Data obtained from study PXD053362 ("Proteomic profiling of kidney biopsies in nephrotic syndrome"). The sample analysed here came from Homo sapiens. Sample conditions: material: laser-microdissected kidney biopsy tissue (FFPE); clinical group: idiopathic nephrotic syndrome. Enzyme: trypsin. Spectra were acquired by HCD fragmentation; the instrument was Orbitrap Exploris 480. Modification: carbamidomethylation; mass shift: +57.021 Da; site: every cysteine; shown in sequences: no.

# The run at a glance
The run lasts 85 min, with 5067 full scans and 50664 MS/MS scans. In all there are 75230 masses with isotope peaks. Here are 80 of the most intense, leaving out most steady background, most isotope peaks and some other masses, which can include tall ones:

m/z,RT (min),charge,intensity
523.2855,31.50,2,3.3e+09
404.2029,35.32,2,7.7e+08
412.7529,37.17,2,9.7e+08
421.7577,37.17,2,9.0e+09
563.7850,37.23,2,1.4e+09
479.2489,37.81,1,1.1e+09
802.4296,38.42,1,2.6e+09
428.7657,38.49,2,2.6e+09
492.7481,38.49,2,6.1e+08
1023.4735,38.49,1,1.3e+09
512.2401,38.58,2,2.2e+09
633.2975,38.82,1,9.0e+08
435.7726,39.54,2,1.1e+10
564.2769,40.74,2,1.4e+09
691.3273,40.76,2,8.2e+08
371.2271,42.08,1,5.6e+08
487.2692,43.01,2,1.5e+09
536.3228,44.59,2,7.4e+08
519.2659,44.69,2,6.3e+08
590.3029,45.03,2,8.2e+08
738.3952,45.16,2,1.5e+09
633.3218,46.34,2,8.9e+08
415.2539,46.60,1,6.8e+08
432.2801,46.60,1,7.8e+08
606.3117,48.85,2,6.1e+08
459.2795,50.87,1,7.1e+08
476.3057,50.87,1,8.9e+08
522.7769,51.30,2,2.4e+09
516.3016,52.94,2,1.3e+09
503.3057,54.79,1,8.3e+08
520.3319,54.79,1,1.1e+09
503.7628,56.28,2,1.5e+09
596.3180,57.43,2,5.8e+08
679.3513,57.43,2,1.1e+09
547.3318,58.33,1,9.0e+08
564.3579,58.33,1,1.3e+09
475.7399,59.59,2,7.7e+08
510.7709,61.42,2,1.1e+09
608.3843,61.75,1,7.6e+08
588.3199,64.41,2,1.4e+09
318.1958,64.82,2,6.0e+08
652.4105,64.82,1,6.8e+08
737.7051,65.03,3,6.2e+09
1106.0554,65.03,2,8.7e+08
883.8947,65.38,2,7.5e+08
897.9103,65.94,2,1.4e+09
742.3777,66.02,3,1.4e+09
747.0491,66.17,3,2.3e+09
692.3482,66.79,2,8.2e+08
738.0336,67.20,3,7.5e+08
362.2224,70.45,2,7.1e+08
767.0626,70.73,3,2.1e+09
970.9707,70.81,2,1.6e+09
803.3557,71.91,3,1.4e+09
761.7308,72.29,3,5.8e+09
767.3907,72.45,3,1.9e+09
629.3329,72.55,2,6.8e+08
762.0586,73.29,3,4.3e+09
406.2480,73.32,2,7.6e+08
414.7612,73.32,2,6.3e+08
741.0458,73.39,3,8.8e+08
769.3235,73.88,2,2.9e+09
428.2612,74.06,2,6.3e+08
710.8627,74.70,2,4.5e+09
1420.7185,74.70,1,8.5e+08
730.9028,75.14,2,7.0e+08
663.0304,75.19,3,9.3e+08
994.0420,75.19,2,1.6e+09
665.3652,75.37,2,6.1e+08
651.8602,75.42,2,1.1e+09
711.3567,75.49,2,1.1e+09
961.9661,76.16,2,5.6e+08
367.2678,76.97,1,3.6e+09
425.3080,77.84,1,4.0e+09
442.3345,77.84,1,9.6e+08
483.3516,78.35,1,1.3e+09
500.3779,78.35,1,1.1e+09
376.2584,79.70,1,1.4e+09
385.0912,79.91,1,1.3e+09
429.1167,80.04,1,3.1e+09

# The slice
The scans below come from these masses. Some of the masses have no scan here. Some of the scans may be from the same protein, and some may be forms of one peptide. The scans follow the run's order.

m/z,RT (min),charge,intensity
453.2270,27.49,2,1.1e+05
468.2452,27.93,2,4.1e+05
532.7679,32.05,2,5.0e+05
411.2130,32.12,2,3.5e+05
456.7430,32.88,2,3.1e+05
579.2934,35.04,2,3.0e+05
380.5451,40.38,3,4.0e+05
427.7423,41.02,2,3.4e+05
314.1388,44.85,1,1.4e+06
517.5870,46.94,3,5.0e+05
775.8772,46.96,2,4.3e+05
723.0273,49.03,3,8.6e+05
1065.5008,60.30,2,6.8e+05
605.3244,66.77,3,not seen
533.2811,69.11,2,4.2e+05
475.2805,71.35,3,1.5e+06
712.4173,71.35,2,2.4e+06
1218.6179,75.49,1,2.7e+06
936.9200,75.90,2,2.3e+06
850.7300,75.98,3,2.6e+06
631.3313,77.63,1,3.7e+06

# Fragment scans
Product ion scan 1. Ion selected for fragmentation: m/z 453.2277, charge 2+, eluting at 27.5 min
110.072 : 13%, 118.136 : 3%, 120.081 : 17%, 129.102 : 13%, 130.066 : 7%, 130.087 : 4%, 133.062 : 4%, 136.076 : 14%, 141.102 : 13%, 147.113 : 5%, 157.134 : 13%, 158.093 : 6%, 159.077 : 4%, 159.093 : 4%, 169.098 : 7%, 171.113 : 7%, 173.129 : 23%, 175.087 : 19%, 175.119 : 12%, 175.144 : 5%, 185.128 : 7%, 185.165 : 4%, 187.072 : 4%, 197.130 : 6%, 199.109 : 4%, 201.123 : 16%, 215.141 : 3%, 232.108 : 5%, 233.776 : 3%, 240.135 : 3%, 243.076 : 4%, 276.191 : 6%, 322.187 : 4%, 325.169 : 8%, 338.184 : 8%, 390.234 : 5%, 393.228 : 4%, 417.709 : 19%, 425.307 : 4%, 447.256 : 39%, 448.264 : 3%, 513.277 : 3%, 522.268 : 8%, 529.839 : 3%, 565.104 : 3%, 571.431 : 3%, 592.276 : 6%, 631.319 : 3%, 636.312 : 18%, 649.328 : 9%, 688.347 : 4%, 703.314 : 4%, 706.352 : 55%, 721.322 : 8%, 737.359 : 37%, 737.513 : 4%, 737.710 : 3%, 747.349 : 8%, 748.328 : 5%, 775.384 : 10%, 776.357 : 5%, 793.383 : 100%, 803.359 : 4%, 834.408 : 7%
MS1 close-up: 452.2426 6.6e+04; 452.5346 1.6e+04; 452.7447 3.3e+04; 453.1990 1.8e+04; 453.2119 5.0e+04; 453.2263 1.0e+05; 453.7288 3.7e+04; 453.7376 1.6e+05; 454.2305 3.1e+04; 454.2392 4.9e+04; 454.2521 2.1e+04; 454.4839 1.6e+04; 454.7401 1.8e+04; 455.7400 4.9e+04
ID: APTNEAFR
Conf.: 0.99
Source protein: Transforming growth factor-beta-induced protein ig-h3 (TGFBI, Q15582)
Fragment matches: 737.359 y_6; 417.709 y_7^2+; 636.312 y_5; 120.081 imm. F; 141.102 a_2; 175.119 y_1; 522.268 y_4; 169.098 b_2; 834.408 y_7; 158.093 y_1-NH3; 322.187 y_2; 393.228 y_3

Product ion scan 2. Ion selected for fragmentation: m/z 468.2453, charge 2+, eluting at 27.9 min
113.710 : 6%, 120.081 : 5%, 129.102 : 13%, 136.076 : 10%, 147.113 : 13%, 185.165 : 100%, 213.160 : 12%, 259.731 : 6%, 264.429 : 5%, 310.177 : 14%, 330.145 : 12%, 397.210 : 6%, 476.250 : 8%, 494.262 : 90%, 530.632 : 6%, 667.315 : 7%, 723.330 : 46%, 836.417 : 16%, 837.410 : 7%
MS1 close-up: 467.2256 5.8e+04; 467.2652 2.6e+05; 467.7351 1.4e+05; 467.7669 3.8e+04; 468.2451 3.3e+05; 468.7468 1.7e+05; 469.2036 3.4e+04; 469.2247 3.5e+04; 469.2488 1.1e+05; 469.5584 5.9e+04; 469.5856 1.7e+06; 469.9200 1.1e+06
ID: VINDPSYK
Conf.: 0.99
Source protein: UDP-glucuronosyltransferase 2B7 (UGT2B7, P16662) (or a close relative)
Fragment matches: 185.165 a_2; 494.262 y_4; 723.330 y_6; 836.417 y_7; 310.177 y_2; 129.102 y_1-H2O; 147.113 y_1; 213.160 b_2; 136.076 imm. Y; 476.250 y_4-H2O; 397.210 y_3

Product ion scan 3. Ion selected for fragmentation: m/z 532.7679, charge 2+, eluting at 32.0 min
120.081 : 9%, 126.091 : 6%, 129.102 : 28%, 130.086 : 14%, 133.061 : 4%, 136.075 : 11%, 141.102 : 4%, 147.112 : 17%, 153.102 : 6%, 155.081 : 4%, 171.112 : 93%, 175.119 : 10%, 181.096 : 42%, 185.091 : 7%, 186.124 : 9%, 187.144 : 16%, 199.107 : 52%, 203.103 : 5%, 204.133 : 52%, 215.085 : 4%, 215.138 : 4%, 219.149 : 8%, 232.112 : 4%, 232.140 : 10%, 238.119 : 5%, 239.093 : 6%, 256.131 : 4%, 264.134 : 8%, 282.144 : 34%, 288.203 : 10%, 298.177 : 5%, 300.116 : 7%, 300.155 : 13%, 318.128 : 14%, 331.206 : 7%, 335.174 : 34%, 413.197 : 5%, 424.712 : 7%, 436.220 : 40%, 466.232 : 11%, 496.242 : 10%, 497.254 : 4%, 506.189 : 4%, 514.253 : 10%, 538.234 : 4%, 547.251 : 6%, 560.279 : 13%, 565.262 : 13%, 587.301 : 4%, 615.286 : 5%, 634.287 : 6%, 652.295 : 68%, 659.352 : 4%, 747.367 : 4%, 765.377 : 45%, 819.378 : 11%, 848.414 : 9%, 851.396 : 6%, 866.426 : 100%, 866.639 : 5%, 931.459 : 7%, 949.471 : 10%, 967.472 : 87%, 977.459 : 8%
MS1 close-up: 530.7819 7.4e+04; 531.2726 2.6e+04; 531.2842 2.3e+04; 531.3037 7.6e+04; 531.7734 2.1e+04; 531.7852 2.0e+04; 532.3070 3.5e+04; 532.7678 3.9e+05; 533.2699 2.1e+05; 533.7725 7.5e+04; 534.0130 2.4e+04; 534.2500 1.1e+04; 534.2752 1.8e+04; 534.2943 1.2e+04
ID: PTTLSETMGK
Conf.: 0.99
Source protein: UDP-glucuronosyltransferase 2B7 (UGT2B7, P16662)
Fragment matches: 866.426 y_8; 171.112 a_2; 967.472 y_9; 652.295 y_6; 199.107 b_2; 204.133 y_2; 765.377 y_7; 181.096 b_2-H2O; 436.220 y_4; 335.174 y_3; 282.144 b_3-H2O; 129.102 y_1-H2O; 147.112 y_1; 187.144 internal TL-CO; 130.086 y_1-NH3; 318.128 internal SET; 565.262 y_5; 300.155 b_3; 848.414 y_8-H2O; 186.124 y_2-H2O; 424.712 y_8-H2O^2+; 185.091 internal TT-H2O; 300.116 internal SET-H2O; 634.287 y_6-H2O; 547.251 y_5-H2O; 203.103 internal TT; 747.367 y_7-H2O; 215.138 internal TL

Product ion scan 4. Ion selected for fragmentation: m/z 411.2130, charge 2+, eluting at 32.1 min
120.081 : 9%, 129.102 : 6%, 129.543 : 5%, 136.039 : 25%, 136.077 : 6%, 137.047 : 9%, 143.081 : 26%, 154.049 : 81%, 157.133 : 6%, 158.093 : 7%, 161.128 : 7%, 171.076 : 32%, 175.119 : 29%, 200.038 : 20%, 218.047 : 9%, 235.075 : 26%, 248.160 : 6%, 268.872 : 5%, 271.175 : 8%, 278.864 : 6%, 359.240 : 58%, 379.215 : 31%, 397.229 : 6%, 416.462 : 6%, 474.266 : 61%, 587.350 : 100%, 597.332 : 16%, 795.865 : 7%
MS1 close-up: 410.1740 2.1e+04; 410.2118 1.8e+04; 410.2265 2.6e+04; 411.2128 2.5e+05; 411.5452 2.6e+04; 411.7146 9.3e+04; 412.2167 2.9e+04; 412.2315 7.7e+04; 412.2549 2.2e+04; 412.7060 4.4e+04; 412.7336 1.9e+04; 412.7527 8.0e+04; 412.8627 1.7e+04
ID: SM[Oxidation]LDAIR
Conf.: 0.99
Source protein: Guanine deaminase (GDA, Q9Y2T3)
Fragment matches: 587.350 y_5; 474.266 y_4; 359.240 y_3; 171.076 b_2-CH4SO; 379.215 parent-CH4SO^2+; 175.119 y_1; 235.075 b_2; 271.175 y_2-NH3; 158.093 y_1-NH3

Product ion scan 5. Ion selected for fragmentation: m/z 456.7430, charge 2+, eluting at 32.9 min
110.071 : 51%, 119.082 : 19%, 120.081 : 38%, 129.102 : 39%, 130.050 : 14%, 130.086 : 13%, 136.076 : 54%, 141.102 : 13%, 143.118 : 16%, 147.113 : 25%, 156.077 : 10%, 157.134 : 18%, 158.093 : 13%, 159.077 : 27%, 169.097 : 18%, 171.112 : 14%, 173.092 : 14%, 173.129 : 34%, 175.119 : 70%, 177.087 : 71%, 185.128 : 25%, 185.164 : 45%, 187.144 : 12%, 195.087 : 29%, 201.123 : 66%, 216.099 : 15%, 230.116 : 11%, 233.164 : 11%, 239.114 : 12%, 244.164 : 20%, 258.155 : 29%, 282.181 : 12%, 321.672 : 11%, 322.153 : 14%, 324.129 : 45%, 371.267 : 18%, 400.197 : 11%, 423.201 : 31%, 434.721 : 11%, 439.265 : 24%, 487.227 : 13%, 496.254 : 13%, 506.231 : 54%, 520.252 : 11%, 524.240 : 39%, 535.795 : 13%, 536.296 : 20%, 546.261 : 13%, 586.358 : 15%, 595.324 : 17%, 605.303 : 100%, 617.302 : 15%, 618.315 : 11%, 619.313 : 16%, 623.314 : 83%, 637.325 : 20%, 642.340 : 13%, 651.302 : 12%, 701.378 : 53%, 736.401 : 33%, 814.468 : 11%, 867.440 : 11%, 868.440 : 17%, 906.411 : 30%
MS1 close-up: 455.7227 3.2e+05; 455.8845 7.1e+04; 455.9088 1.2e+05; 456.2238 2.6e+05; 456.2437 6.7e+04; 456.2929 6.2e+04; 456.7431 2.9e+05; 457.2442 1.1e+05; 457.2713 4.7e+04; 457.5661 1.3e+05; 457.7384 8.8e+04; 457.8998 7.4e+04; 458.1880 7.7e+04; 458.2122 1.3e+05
ID: GHEVTVLAS
Conf.: 0.99
Source protein: UDP-glucuronosyltransferase 2B7 (UGT2B7, P16662) (or a close relative)
Fragment matches: 605.303 b_6-H2O; 623.314 b_6; 177.087 y_2; 506.231 b_5-H2O; 110.071 imm. H; 324.129 b_3; 524.240 b_5; 736.401 b_7; 423.201 b_4; 195.087 b_2; 159.077 y_2-H2O; 496.254 a_5

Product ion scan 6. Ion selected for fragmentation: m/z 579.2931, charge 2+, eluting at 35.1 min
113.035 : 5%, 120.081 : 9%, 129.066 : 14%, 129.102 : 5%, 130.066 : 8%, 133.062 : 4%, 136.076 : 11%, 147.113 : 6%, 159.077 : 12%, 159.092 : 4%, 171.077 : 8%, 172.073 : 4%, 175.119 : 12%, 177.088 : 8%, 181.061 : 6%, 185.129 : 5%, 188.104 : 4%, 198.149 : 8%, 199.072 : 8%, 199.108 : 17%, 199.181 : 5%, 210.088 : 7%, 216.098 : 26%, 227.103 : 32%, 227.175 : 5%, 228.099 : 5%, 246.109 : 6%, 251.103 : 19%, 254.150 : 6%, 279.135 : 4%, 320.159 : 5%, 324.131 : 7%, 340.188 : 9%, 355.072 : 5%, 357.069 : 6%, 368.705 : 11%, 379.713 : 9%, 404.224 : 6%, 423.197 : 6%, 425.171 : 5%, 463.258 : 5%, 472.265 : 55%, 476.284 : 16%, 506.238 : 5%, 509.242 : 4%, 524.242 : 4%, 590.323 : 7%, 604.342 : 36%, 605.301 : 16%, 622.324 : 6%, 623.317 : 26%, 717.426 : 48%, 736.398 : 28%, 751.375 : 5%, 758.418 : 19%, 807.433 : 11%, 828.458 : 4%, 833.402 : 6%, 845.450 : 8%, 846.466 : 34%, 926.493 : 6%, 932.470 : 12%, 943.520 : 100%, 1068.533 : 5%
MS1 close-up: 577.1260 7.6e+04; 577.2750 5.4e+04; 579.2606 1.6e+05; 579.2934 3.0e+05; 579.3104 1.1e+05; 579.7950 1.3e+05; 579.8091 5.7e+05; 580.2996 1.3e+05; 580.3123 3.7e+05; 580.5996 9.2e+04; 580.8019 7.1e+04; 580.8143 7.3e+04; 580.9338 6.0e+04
Against scan 5, this peptide measures about 245.10 Da heavier. Shared peaks include scan 5's b_3, b_4, b_5, b_6, b_7 and y_2.
ID: GHEVTVLASSAS
Conf.: 0.99
Source protein: UDP-glucuronosyltransferase 2B7 (UGT2B7, P16662) (or a close relative)
Fragment matches: 736.398 b_7; 623.317 b_6; 605.301 b_6-H2O; 159.077 y_2-H2O; 807.433 b_8; 368.705 b_7^2+; 177.088 y_2; 324.131 b_3; 423.197 b_4; 404.224 b_8^2+; 246.109 y_3-H2O; 506.238 b_5-H2O; 524.242 b_5

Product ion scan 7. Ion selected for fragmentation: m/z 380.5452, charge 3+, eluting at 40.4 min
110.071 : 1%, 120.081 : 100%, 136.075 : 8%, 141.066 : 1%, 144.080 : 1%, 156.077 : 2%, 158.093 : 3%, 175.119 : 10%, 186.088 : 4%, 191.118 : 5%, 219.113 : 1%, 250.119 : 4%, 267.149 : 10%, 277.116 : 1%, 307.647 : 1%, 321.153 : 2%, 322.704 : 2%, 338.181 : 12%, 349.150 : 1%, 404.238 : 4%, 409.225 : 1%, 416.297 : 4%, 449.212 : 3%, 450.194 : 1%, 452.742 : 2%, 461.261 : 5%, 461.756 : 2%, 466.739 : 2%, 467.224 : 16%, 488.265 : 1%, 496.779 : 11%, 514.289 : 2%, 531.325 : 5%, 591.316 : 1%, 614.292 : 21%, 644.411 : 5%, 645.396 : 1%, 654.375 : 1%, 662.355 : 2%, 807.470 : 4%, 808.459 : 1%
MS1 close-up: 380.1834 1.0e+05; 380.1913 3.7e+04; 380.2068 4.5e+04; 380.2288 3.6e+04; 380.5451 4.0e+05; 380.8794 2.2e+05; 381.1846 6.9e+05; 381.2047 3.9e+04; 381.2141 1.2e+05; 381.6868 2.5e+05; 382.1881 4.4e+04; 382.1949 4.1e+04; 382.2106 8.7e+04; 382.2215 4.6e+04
ID: FANYIEKVR
Conf.: 0.99
Source protein: Desmin (DES, P17661)
Fragment matches: 120.081 imm. F; 496.779 y_8^2+; 175.119 y_1; 136.075 imm. Y; 531.325 y_4; 644.411 y_5; 461.261 y_7^2+; 191.118 a_2; 404.238 y_6^2+; 186.088 internal AN; 807.470 y_6; 158.093 y_1-NH3; 452.742 y_7-NH3^2+; 322.704 y_5^2+; 488.265 y_8-NH3^2+; 219.113 b_2; 349.150 internal ANY

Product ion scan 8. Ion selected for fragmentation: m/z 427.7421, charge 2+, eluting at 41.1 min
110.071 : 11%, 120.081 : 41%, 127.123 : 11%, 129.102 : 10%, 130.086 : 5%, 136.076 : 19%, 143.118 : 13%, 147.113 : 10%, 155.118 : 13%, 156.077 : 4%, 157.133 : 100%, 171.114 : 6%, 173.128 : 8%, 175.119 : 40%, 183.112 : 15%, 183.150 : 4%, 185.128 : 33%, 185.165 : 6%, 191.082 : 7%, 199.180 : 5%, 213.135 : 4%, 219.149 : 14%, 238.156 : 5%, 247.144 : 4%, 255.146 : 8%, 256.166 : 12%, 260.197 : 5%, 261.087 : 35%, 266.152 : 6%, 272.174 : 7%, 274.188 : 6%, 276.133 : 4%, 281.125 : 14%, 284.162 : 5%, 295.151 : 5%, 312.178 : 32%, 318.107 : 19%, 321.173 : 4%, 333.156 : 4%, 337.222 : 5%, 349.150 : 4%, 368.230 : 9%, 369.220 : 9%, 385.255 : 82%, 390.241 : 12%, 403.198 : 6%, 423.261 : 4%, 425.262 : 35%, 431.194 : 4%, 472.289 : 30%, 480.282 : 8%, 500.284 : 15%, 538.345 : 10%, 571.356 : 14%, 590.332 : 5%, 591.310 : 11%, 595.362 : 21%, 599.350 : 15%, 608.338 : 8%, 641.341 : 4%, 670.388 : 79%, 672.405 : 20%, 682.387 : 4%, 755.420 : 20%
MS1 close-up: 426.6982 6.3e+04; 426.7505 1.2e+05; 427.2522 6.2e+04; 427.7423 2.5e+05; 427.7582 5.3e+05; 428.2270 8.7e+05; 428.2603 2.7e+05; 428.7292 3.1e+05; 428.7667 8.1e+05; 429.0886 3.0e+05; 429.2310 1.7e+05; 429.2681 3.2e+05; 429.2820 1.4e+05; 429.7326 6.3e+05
ID: VFQGYLK
Conf.: 0.95
Source protein: Long-chain-fatty-acid--CoA ligase 1 (ACSL1, P33121)
Fragment matches: 120.081 imm. F; 136.076 imm. Y; 219.149 a_2; 591.310 y_5-NH3; 147.113 y_1; 129.102 y_1-H2O; 608.338 y_5; 480.282 y_4; 260.197 y_2; 130.086 y_1-NH3; 423.261 y_3; 247.144 b_2

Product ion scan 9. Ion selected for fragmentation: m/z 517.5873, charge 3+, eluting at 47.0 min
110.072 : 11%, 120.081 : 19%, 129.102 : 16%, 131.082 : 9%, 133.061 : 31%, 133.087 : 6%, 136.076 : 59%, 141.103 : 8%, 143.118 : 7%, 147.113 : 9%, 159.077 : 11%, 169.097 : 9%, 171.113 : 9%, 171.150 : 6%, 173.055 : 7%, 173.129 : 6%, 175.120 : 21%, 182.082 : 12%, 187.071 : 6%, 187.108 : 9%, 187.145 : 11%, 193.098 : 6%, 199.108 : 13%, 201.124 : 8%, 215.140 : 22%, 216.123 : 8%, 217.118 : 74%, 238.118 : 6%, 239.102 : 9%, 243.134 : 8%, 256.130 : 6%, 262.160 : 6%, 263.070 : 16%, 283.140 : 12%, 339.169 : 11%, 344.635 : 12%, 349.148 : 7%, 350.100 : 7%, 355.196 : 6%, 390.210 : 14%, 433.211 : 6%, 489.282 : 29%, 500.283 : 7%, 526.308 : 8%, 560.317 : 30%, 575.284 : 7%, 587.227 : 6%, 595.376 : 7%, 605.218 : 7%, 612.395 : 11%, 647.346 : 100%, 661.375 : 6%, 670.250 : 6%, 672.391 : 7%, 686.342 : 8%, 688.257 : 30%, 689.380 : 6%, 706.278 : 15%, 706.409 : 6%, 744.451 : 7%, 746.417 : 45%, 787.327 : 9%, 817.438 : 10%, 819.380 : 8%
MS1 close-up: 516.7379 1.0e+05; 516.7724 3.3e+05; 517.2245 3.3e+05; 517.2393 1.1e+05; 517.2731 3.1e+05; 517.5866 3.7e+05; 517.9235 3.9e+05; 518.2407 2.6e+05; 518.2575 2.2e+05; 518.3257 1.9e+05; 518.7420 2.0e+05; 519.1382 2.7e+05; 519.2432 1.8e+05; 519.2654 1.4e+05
ID: M[Oxidation]DSPSATVVSAVQSR
Conf.: 0.99
Source protein: Keratin, type II cytoskeletal 80 (KRT80, Q6KB66) (or a close relative), a common contaminant
Fragment matches: 647.346 y_6; 746.417 y_7; 560.317 y_5; 688.257 b_7-H2O; 489.282 y_4; 175.120 y_1; 263.070 b_2; 706.278 b_7; 390.210 y_3; 787.327 b_8-H2O; 605.218 b_6; 500.283 y_10-H2O^2+; 350.100 b_3; 238.118 internal PSA-H2O; 256.130 internal PSA

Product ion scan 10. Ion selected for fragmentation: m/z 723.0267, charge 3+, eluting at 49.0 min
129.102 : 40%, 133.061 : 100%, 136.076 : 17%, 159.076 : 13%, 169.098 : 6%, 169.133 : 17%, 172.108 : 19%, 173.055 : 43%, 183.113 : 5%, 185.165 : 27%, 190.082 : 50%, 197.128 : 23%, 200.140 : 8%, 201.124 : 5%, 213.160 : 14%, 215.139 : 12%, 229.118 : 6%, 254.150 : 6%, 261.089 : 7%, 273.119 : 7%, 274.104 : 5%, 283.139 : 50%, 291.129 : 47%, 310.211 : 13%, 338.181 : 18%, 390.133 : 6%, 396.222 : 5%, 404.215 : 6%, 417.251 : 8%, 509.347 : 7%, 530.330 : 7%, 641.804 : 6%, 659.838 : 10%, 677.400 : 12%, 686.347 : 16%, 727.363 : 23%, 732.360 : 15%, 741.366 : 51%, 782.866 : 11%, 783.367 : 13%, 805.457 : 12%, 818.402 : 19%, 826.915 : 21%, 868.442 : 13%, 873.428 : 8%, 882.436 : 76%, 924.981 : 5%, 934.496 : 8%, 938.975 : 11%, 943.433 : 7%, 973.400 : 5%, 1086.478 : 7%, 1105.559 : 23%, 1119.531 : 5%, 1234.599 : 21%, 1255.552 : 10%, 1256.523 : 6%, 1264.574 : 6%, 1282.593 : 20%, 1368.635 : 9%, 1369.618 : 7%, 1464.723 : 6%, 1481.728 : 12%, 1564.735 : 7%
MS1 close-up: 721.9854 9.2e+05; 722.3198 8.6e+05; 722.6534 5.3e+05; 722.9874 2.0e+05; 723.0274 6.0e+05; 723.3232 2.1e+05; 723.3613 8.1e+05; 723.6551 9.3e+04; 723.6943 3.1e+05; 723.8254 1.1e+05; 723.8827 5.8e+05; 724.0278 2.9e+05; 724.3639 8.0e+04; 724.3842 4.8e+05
ID: unassigned

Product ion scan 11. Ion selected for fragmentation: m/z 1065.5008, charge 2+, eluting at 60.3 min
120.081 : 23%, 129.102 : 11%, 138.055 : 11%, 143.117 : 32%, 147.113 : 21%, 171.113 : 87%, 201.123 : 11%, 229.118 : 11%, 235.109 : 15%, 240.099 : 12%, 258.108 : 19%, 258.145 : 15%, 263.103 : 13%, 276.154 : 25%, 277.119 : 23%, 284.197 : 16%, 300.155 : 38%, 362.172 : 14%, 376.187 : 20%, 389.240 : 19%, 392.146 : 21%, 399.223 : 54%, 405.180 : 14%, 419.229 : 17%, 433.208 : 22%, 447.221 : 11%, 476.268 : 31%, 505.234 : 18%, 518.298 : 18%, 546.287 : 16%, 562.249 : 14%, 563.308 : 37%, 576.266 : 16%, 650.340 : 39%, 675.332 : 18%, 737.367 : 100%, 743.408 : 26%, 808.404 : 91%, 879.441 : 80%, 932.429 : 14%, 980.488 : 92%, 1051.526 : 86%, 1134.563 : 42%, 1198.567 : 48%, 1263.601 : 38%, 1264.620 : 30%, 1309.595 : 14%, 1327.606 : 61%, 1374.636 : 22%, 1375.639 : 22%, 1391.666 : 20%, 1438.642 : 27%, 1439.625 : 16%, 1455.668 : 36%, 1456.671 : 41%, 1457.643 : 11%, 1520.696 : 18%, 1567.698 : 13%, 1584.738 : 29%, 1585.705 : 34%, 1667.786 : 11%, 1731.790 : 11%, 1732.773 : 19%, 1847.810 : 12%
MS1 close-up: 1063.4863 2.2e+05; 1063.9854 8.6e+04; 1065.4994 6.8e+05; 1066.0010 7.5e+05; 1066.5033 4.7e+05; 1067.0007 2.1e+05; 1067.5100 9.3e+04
ID: VALDFEQEM[Oxidation]ATAASSSSLEK
Conf.: 0.99
Source protein: Actin, cytoplasmic 2 (ACTG1, P63261) (or a close relative)
Fragment matches: 737.367 y_7; 980.488 y_10; 808.404 y_8; 171.113 b_2; 1051.526 y_11; 879.441 y_9; 1327.606 y_13; 399.223 b_4; 1198.567 y_12; 1134.563 y_12-CH4SO; 1456.671 y_14 isotope; 650.340 y_6; 1263.601 y_13-CH4SO; 300.155 internal ALD; 563.308 y_5; 1455.668 y_14; 143.117 a_2; 476.268 y_4; 1438.642 y_14-NH3; 276.154 y_2; 120.081 imm. F; 277.119 internal FE; 1375.639 b_13-H2O; 147.113 y_1; 392.146 internal DFE; 1391.666 y_14-CH4SO; 376.187 internal LDF; 389.240 y_3; 258.108 internal EQ; 518.298 a_5; 675.332 b_6; 284.197 b_3; 546.287 b_5; 258.145 y_2-H2O; 235.109 internal DF-CO; 405.180 internal FEQ; 1309.595 y_13-H2O; 932.429 b_8; 1567.698 b_15; 263.103 internal DF; 240.099 internal EQ-H2O; 447.221 internal ALDF; 229.118 internal LD; 1667.786 y_16-CH4SO; 1731.790 y_16; 201.123 internal SL; 129.102 y_1-H2O

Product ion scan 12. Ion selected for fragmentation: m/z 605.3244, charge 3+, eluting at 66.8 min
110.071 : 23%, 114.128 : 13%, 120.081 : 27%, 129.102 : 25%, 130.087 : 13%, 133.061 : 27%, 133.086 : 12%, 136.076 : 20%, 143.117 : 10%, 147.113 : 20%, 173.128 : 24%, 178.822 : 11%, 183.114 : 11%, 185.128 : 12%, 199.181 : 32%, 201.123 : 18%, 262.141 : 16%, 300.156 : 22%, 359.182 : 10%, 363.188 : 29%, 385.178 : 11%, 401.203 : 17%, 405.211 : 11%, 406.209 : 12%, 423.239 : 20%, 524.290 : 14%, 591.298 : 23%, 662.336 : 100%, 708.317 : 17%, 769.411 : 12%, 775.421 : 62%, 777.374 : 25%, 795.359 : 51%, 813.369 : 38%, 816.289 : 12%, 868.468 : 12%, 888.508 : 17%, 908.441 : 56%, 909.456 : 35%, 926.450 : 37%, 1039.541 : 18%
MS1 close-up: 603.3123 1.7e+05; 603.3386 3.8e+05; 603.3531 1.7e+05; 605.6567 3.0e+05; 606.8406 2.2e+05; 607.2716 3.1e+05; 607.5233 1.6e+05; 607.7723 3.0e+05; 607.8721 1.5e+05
ID: ATIHTDSSLLLADITDK
Conf.: 0.99
Source protein: Guanine deaminase (GDA, Q9Y2T3)
Fragment matches: 662.336 y_6; 775.421 y_7; 908.441 b_9-H2O; 795.359 b_8-H2O; 813.369 b_8; 926.450 b_9; 363.188 y_3; 129.102 y_1-H2O; 173.128 internal SL-CO; 591.298 y_5; 110.071 imm. H; 300.156 internal LAD; 423.239 b_4; 147.113 y_1; 201.123 internal SL; 1039.541 b_10; 888.508 y_8; 401.203 internal ADIT; 262.141 y_2; 524.290 b_5; 130.087 y_1-NH3; 185.128 internal LA; 183.114 internal SL-H2O

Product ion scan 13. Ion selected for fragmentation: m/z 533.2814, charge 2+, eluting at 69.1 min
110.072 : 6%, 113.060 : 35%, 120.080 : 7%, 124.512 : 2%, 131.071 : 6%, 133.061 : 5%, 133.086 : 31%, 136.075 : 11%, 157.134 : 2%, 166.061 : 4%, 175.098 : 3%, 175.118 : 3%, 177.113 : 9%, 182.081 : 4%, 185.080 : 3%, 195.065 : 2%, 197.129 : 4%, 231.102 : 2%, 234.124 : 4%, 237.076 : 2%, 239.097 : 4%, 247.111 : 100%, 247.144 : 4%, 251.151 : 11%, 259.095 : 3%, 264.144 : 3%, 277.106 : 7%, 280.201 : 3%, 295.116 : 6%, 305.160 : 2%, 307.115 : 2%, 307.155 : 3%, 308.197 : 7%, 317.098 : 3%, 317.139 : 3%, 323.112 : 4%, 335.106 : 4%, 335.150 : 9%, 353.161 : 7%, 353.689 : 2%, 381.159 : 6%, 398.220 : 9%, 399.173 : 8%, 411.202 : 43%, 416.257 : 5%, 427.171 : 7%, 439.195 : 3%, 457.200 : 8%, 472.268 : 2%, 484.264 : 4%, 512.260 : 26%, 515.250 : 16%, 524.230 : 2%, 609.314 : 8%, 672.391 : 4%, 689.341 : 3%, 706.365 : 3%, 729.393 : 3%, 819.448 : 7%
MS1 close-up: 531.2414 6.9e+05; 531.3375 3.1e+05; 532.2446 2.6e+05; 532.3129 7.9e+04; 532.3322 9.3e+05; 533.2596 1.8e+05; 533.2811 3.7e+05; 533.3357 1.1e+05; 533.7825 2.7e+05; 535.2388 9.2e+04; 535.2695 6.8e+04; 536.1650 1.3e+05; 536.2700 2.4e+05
ID: IHFNPPLPM
Conf.: 0.98
Source protein: Amine oxidase [flavin-containing] B (MAOB, P27338)
Fragment matches: 247.111 y_2; 512.260 b_4; 251.151 b_2; 398.220 b_3; 609.314 b_5; 120.080 imm. F; 819.448 b_7; 308.197 internal PPL; 110.072 imm. H; 484.264 a_4; 689.341 b_6-NH3; 706.365 b_6; 353.689 b_6^2+; 305.160 b_5^2+

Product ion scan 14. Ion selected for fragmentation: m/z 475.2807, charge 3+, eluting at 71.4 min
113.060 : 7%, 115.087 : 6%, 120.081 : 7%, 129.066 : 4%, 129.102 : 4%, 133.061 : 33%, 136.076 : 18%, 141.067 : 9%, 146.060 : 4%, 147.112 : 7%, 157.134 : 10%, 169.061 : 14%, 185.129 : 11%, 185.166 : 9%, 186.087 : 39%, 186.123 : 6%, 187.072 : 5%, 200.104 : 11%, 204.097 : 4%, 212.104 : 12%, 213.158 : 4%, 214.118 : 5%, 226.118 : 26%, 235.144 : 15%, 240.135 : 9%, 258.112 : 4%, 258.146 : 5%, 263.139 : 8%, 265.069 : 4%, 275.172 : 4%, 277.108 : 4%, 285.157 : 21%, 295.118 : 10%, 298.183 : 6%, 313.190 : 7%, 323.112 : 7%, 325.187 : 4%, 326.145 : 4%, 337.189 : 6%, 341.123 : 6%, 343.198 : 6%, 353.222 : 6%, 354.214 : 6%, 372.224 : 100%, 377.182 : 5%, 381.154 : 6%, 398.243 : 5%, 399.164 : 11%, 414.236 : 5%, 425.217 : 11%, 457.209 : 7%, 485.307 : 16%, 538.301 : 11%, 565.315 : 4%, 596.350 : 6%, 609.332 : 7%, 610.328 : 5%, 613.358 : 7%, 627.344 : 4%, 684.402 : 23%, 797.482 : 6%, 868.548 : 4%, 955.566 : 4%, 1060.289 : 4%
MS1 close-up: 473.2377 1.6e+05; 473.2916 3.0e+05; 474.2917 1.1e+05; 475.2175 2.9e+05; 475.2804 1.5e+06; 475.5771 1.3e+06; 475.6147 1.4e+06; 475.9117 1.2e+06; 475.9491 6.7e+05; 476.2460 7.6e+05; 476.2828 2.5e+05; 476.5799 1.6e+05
ID: ANVIASALAQIPQK
Conf.: 0.99
Source protein: UDP-glucuronosyltransferase 2B7 (UGT2B7, P16662)
Fragment matches: 372.224 y_3; 186.087 b_2; 226.118 internal PQ; 684.402 y_6; 285.157 b_3; 485.307 y_4; 169.061 b_2-NH3; 200.104 internal AQ; 538.301 b_6-H2O; 185.129 internal IA; 157.134 internal IA-CO; 185.166 internal VI-CO; 613.358 y_5; 147.112 y_1; 609.332 b_7-H2O; 343.198 internal IASA; 797.482 y_7; 354.214 y_3-H2O; 186.123 internal NV-CO; 596.350 y_5-NH3; 610.328 b_7-NH3; 398.243 b_4; 214.118 internal NV; 258.146 y_2-NH3; 955.566 y_9; 275.172 y_2; 627.344 b_7; 213.158 internal VI; 129.102 y_1-H2O

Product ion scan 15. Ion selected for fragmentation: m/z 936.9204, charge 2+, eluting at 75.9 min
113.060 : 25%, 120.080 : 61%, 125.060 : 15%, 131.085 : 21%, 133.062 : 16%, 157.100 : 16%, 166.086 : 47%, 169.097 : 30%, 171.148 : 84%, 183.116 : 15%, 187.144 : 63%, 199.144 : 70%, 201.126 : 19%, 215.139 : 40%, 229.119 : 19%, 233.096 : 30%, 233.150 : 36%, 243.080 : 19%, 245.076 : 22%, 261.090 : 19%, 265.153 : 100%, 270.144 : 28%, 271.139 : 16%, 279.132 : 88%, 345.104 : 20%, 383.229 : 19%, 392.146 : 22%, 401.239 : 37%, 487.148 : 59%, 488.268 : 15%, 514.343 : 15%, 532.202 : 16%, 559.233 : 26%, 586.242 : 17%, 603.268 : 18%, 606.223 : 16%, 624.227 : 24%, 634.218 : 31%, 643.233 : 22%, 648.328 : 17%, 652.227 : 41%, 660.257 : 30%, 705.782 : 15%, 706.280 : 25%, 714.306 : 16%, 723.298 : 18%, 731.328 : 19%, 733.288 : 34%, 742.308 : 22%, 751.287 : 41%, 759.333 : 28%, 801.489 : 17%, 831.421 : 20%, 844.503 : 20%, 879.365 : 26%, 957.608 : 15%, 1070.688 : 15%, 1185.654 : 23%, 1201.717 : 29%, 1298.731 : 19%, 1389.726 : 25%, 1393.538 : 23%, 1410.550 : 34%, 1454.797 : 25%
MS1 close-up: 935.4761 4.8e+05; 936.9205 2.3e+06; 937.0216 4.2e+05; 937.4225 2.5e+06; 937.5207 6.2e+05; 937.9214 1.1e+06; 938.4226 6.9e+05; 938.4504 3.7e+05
ID: EMEDFVQSSGENGVVVF
Conf.: 0.90
Source protein: UDP-glucuronosyltransferase 2B7 (UGT2B7, P16662)
Fragment matches: 265.153 y_2; 120.080 imm. F; 487.148 b_4-H2O; 166.086 y_1; 751.287 b_6; 652.227 b_5; 1410.550 b_13; 733.288 b_6-H2O; 634.218 b_5-H2O; 233.096 a_2; 879.365 b_7; 1393.538 b_13-NH3; 392.146 internal EDF; 261.090 b_2; 243.080 b_2-H2O; 723.298 a_6; 271.139 internal NGV

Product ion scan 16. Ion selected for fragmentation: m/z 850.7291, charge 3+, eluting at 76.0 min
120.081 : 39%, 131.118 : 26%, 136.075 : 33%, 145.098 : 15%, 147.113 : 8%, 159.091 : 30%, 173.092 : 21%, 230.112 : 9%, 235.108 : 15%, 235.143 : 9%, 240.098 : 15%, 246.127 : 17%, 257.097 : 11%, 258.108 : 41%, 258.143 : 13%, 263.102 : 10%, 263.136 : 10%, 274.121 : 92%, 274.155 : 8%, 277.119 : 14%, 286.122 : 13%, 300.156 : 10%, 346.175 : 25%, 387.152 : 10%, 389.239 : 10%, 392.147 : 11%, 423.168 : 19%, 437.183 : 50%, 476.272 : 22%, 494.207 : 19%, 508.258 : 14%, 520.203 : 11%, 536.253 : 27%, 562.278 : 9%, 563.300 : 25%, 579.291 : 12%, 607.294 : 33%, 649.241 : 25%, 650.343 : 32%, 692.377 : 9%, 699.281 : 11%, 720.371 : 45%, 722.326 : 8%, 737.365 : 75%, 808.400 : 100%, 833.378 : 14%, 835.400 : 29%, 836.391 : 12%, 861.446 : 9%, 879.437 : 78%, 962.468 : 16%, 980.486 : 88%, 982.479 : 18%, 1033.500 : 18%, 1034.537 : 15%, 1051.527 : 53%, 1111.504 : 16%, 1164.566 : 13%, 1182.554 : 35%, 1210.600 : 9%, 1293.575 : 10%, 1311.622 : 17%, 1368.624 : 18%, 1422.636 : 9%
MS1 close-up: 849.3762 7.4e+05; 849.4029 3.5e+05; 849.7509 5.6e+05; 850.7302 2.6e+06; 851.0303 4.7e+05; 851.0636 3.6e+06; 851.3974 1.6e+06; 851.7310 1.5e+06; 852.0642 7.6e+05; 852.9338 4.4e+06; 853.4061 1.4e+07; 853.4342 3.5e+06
Against scan 11, this peptide measures about 420.18 Da heavier. Shared peaks include that scan's y_4, y_5, y_6, y_7, y_8, y_9, y_10 and y_11.
ID: LCYVALDFEQEMATAASSSSLEK
Conf.: 0.99
Source protein: Actin, cytoplasmic 2 (ACTG1, P63261) (or a close relative)
Fragment matches: 808.400 y_8; 274.121 b_2; 980.486 y_10; 879.437 y_9; 737.365 y_7; 1051.527 y_11; 437.183 b_3; 720.371 b_6; 258.108 internal EQ; 120.081 imm. F; 1182.554 y_12; 136.075 imm. Y; 607.294 b_5; 650.343 y_6; 835.400 b_7; 536.253 b_4; 563.300 y_5; 476.272 y_4; 173.092 internal AT; 494.207 internal CYVA; 423.168 internal CYV; 1368.624 b_11; 982.479 b_8; 1033.500 y_11-H2O; 246.127 a_2; 1311.622 y_13; 1111.504 b_9; 962.468 y_10-H2O; 145.098 internal AT-CO; 240.098 internal EQ-H2O; 235.108 internal DF-CO; 508.258 a_4; 277.119 internal FE; 1164.566 y_12-H2O; 258.143 y_2-H2O; 579.291 a_5; 392.147 internal DFE; 520.203 internal DFEQ; 1293.575 y_13-H2O; 263.102 internal DF; 263.136 internal YV; 300.156 internal ALD; 389.239 y_3; 387.152 internal EQE; 235.143 internal YV-CO; 861.446 y_9-H2O; 1422.636 y_14-NH3; 230.112 internal AAS; 692.377 a_6; 147.113 y_1

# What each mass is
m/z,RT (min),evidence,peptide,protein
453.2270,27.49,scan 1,APTNEAFR,TGFBI
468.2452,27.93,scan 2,VINDPSYK,UGT2B7 (or a close relative)
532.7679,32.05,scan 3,PTTLSETMGK,UGT2B7
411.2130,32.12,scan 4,SM[Oxidation]LDAIR,GDA
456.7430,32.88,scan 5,GHEVTVLAS,UGT2B7 (or a close relative)
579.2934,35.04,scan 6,GHEVTVLASSAS,UGT2B7 (or a close relative)
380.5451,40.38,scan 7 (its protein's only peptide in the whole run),FANYIEKVR,DES (rests on one peptide)
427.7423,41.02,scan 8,VFQGYLK,ACSL1
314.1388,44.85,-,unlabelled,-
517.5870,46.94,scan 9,M[Oxidation]DSPSATVVSAVQSR,"KRT80 (or a close relative), a contaminant"
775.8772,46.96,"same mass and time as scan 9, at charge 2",M[Oxidation]DSPSATVVSAVQSR,"KRT80 (or a close relative), a contaminant"
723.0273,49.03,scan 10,unlabelled,-
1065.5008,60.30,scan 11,VALDFEQEM[Oxidation]ATAASSSSLEK,ACTG1 (or a close relative)
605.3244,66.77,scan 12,ATIHTDSSLLLADITDK,GDA
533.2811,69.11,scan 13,IHFNPPLPM,MAOB
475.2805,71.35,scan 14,ANVIASALAQIPQK,UGT2B7
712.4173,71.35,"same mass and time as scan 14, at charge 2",ANVIASALAQIPQK,UGT2B7
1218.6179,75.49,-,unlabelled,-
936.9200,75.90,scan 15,EMEDFVQSSGENGVVVF,UGT2B7
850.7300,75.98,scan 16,LCYVALDFEQEMATAASSSSLEK,ACTG1 (or a close relative)
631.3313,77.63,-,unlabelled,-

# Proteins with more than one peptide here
- Scans 2, 3, 5, 6, 14 and 15: 6 peptides of UDP-glucuronosyltransferase 2B7 (UGT2B7, P16662). These scans cover residues 50-61, 243-252, 291-307, 321-334 and 432-439 of its 529 residues. 3 of the peptides could also come from a close relative.
- Scans 4 and 12: 2 peptides of Guanine deaminase (GDA, Q9Y2T3). These scans cover residues 143-159 and 338-344 of its 454 residues.
- Scans 11 and 16: 2 peptides of Actin, cytoplasmic 2 (ACTG1, P63261). These scans cover residues 216-238 of its 375 residues. Each could also come from a close relative.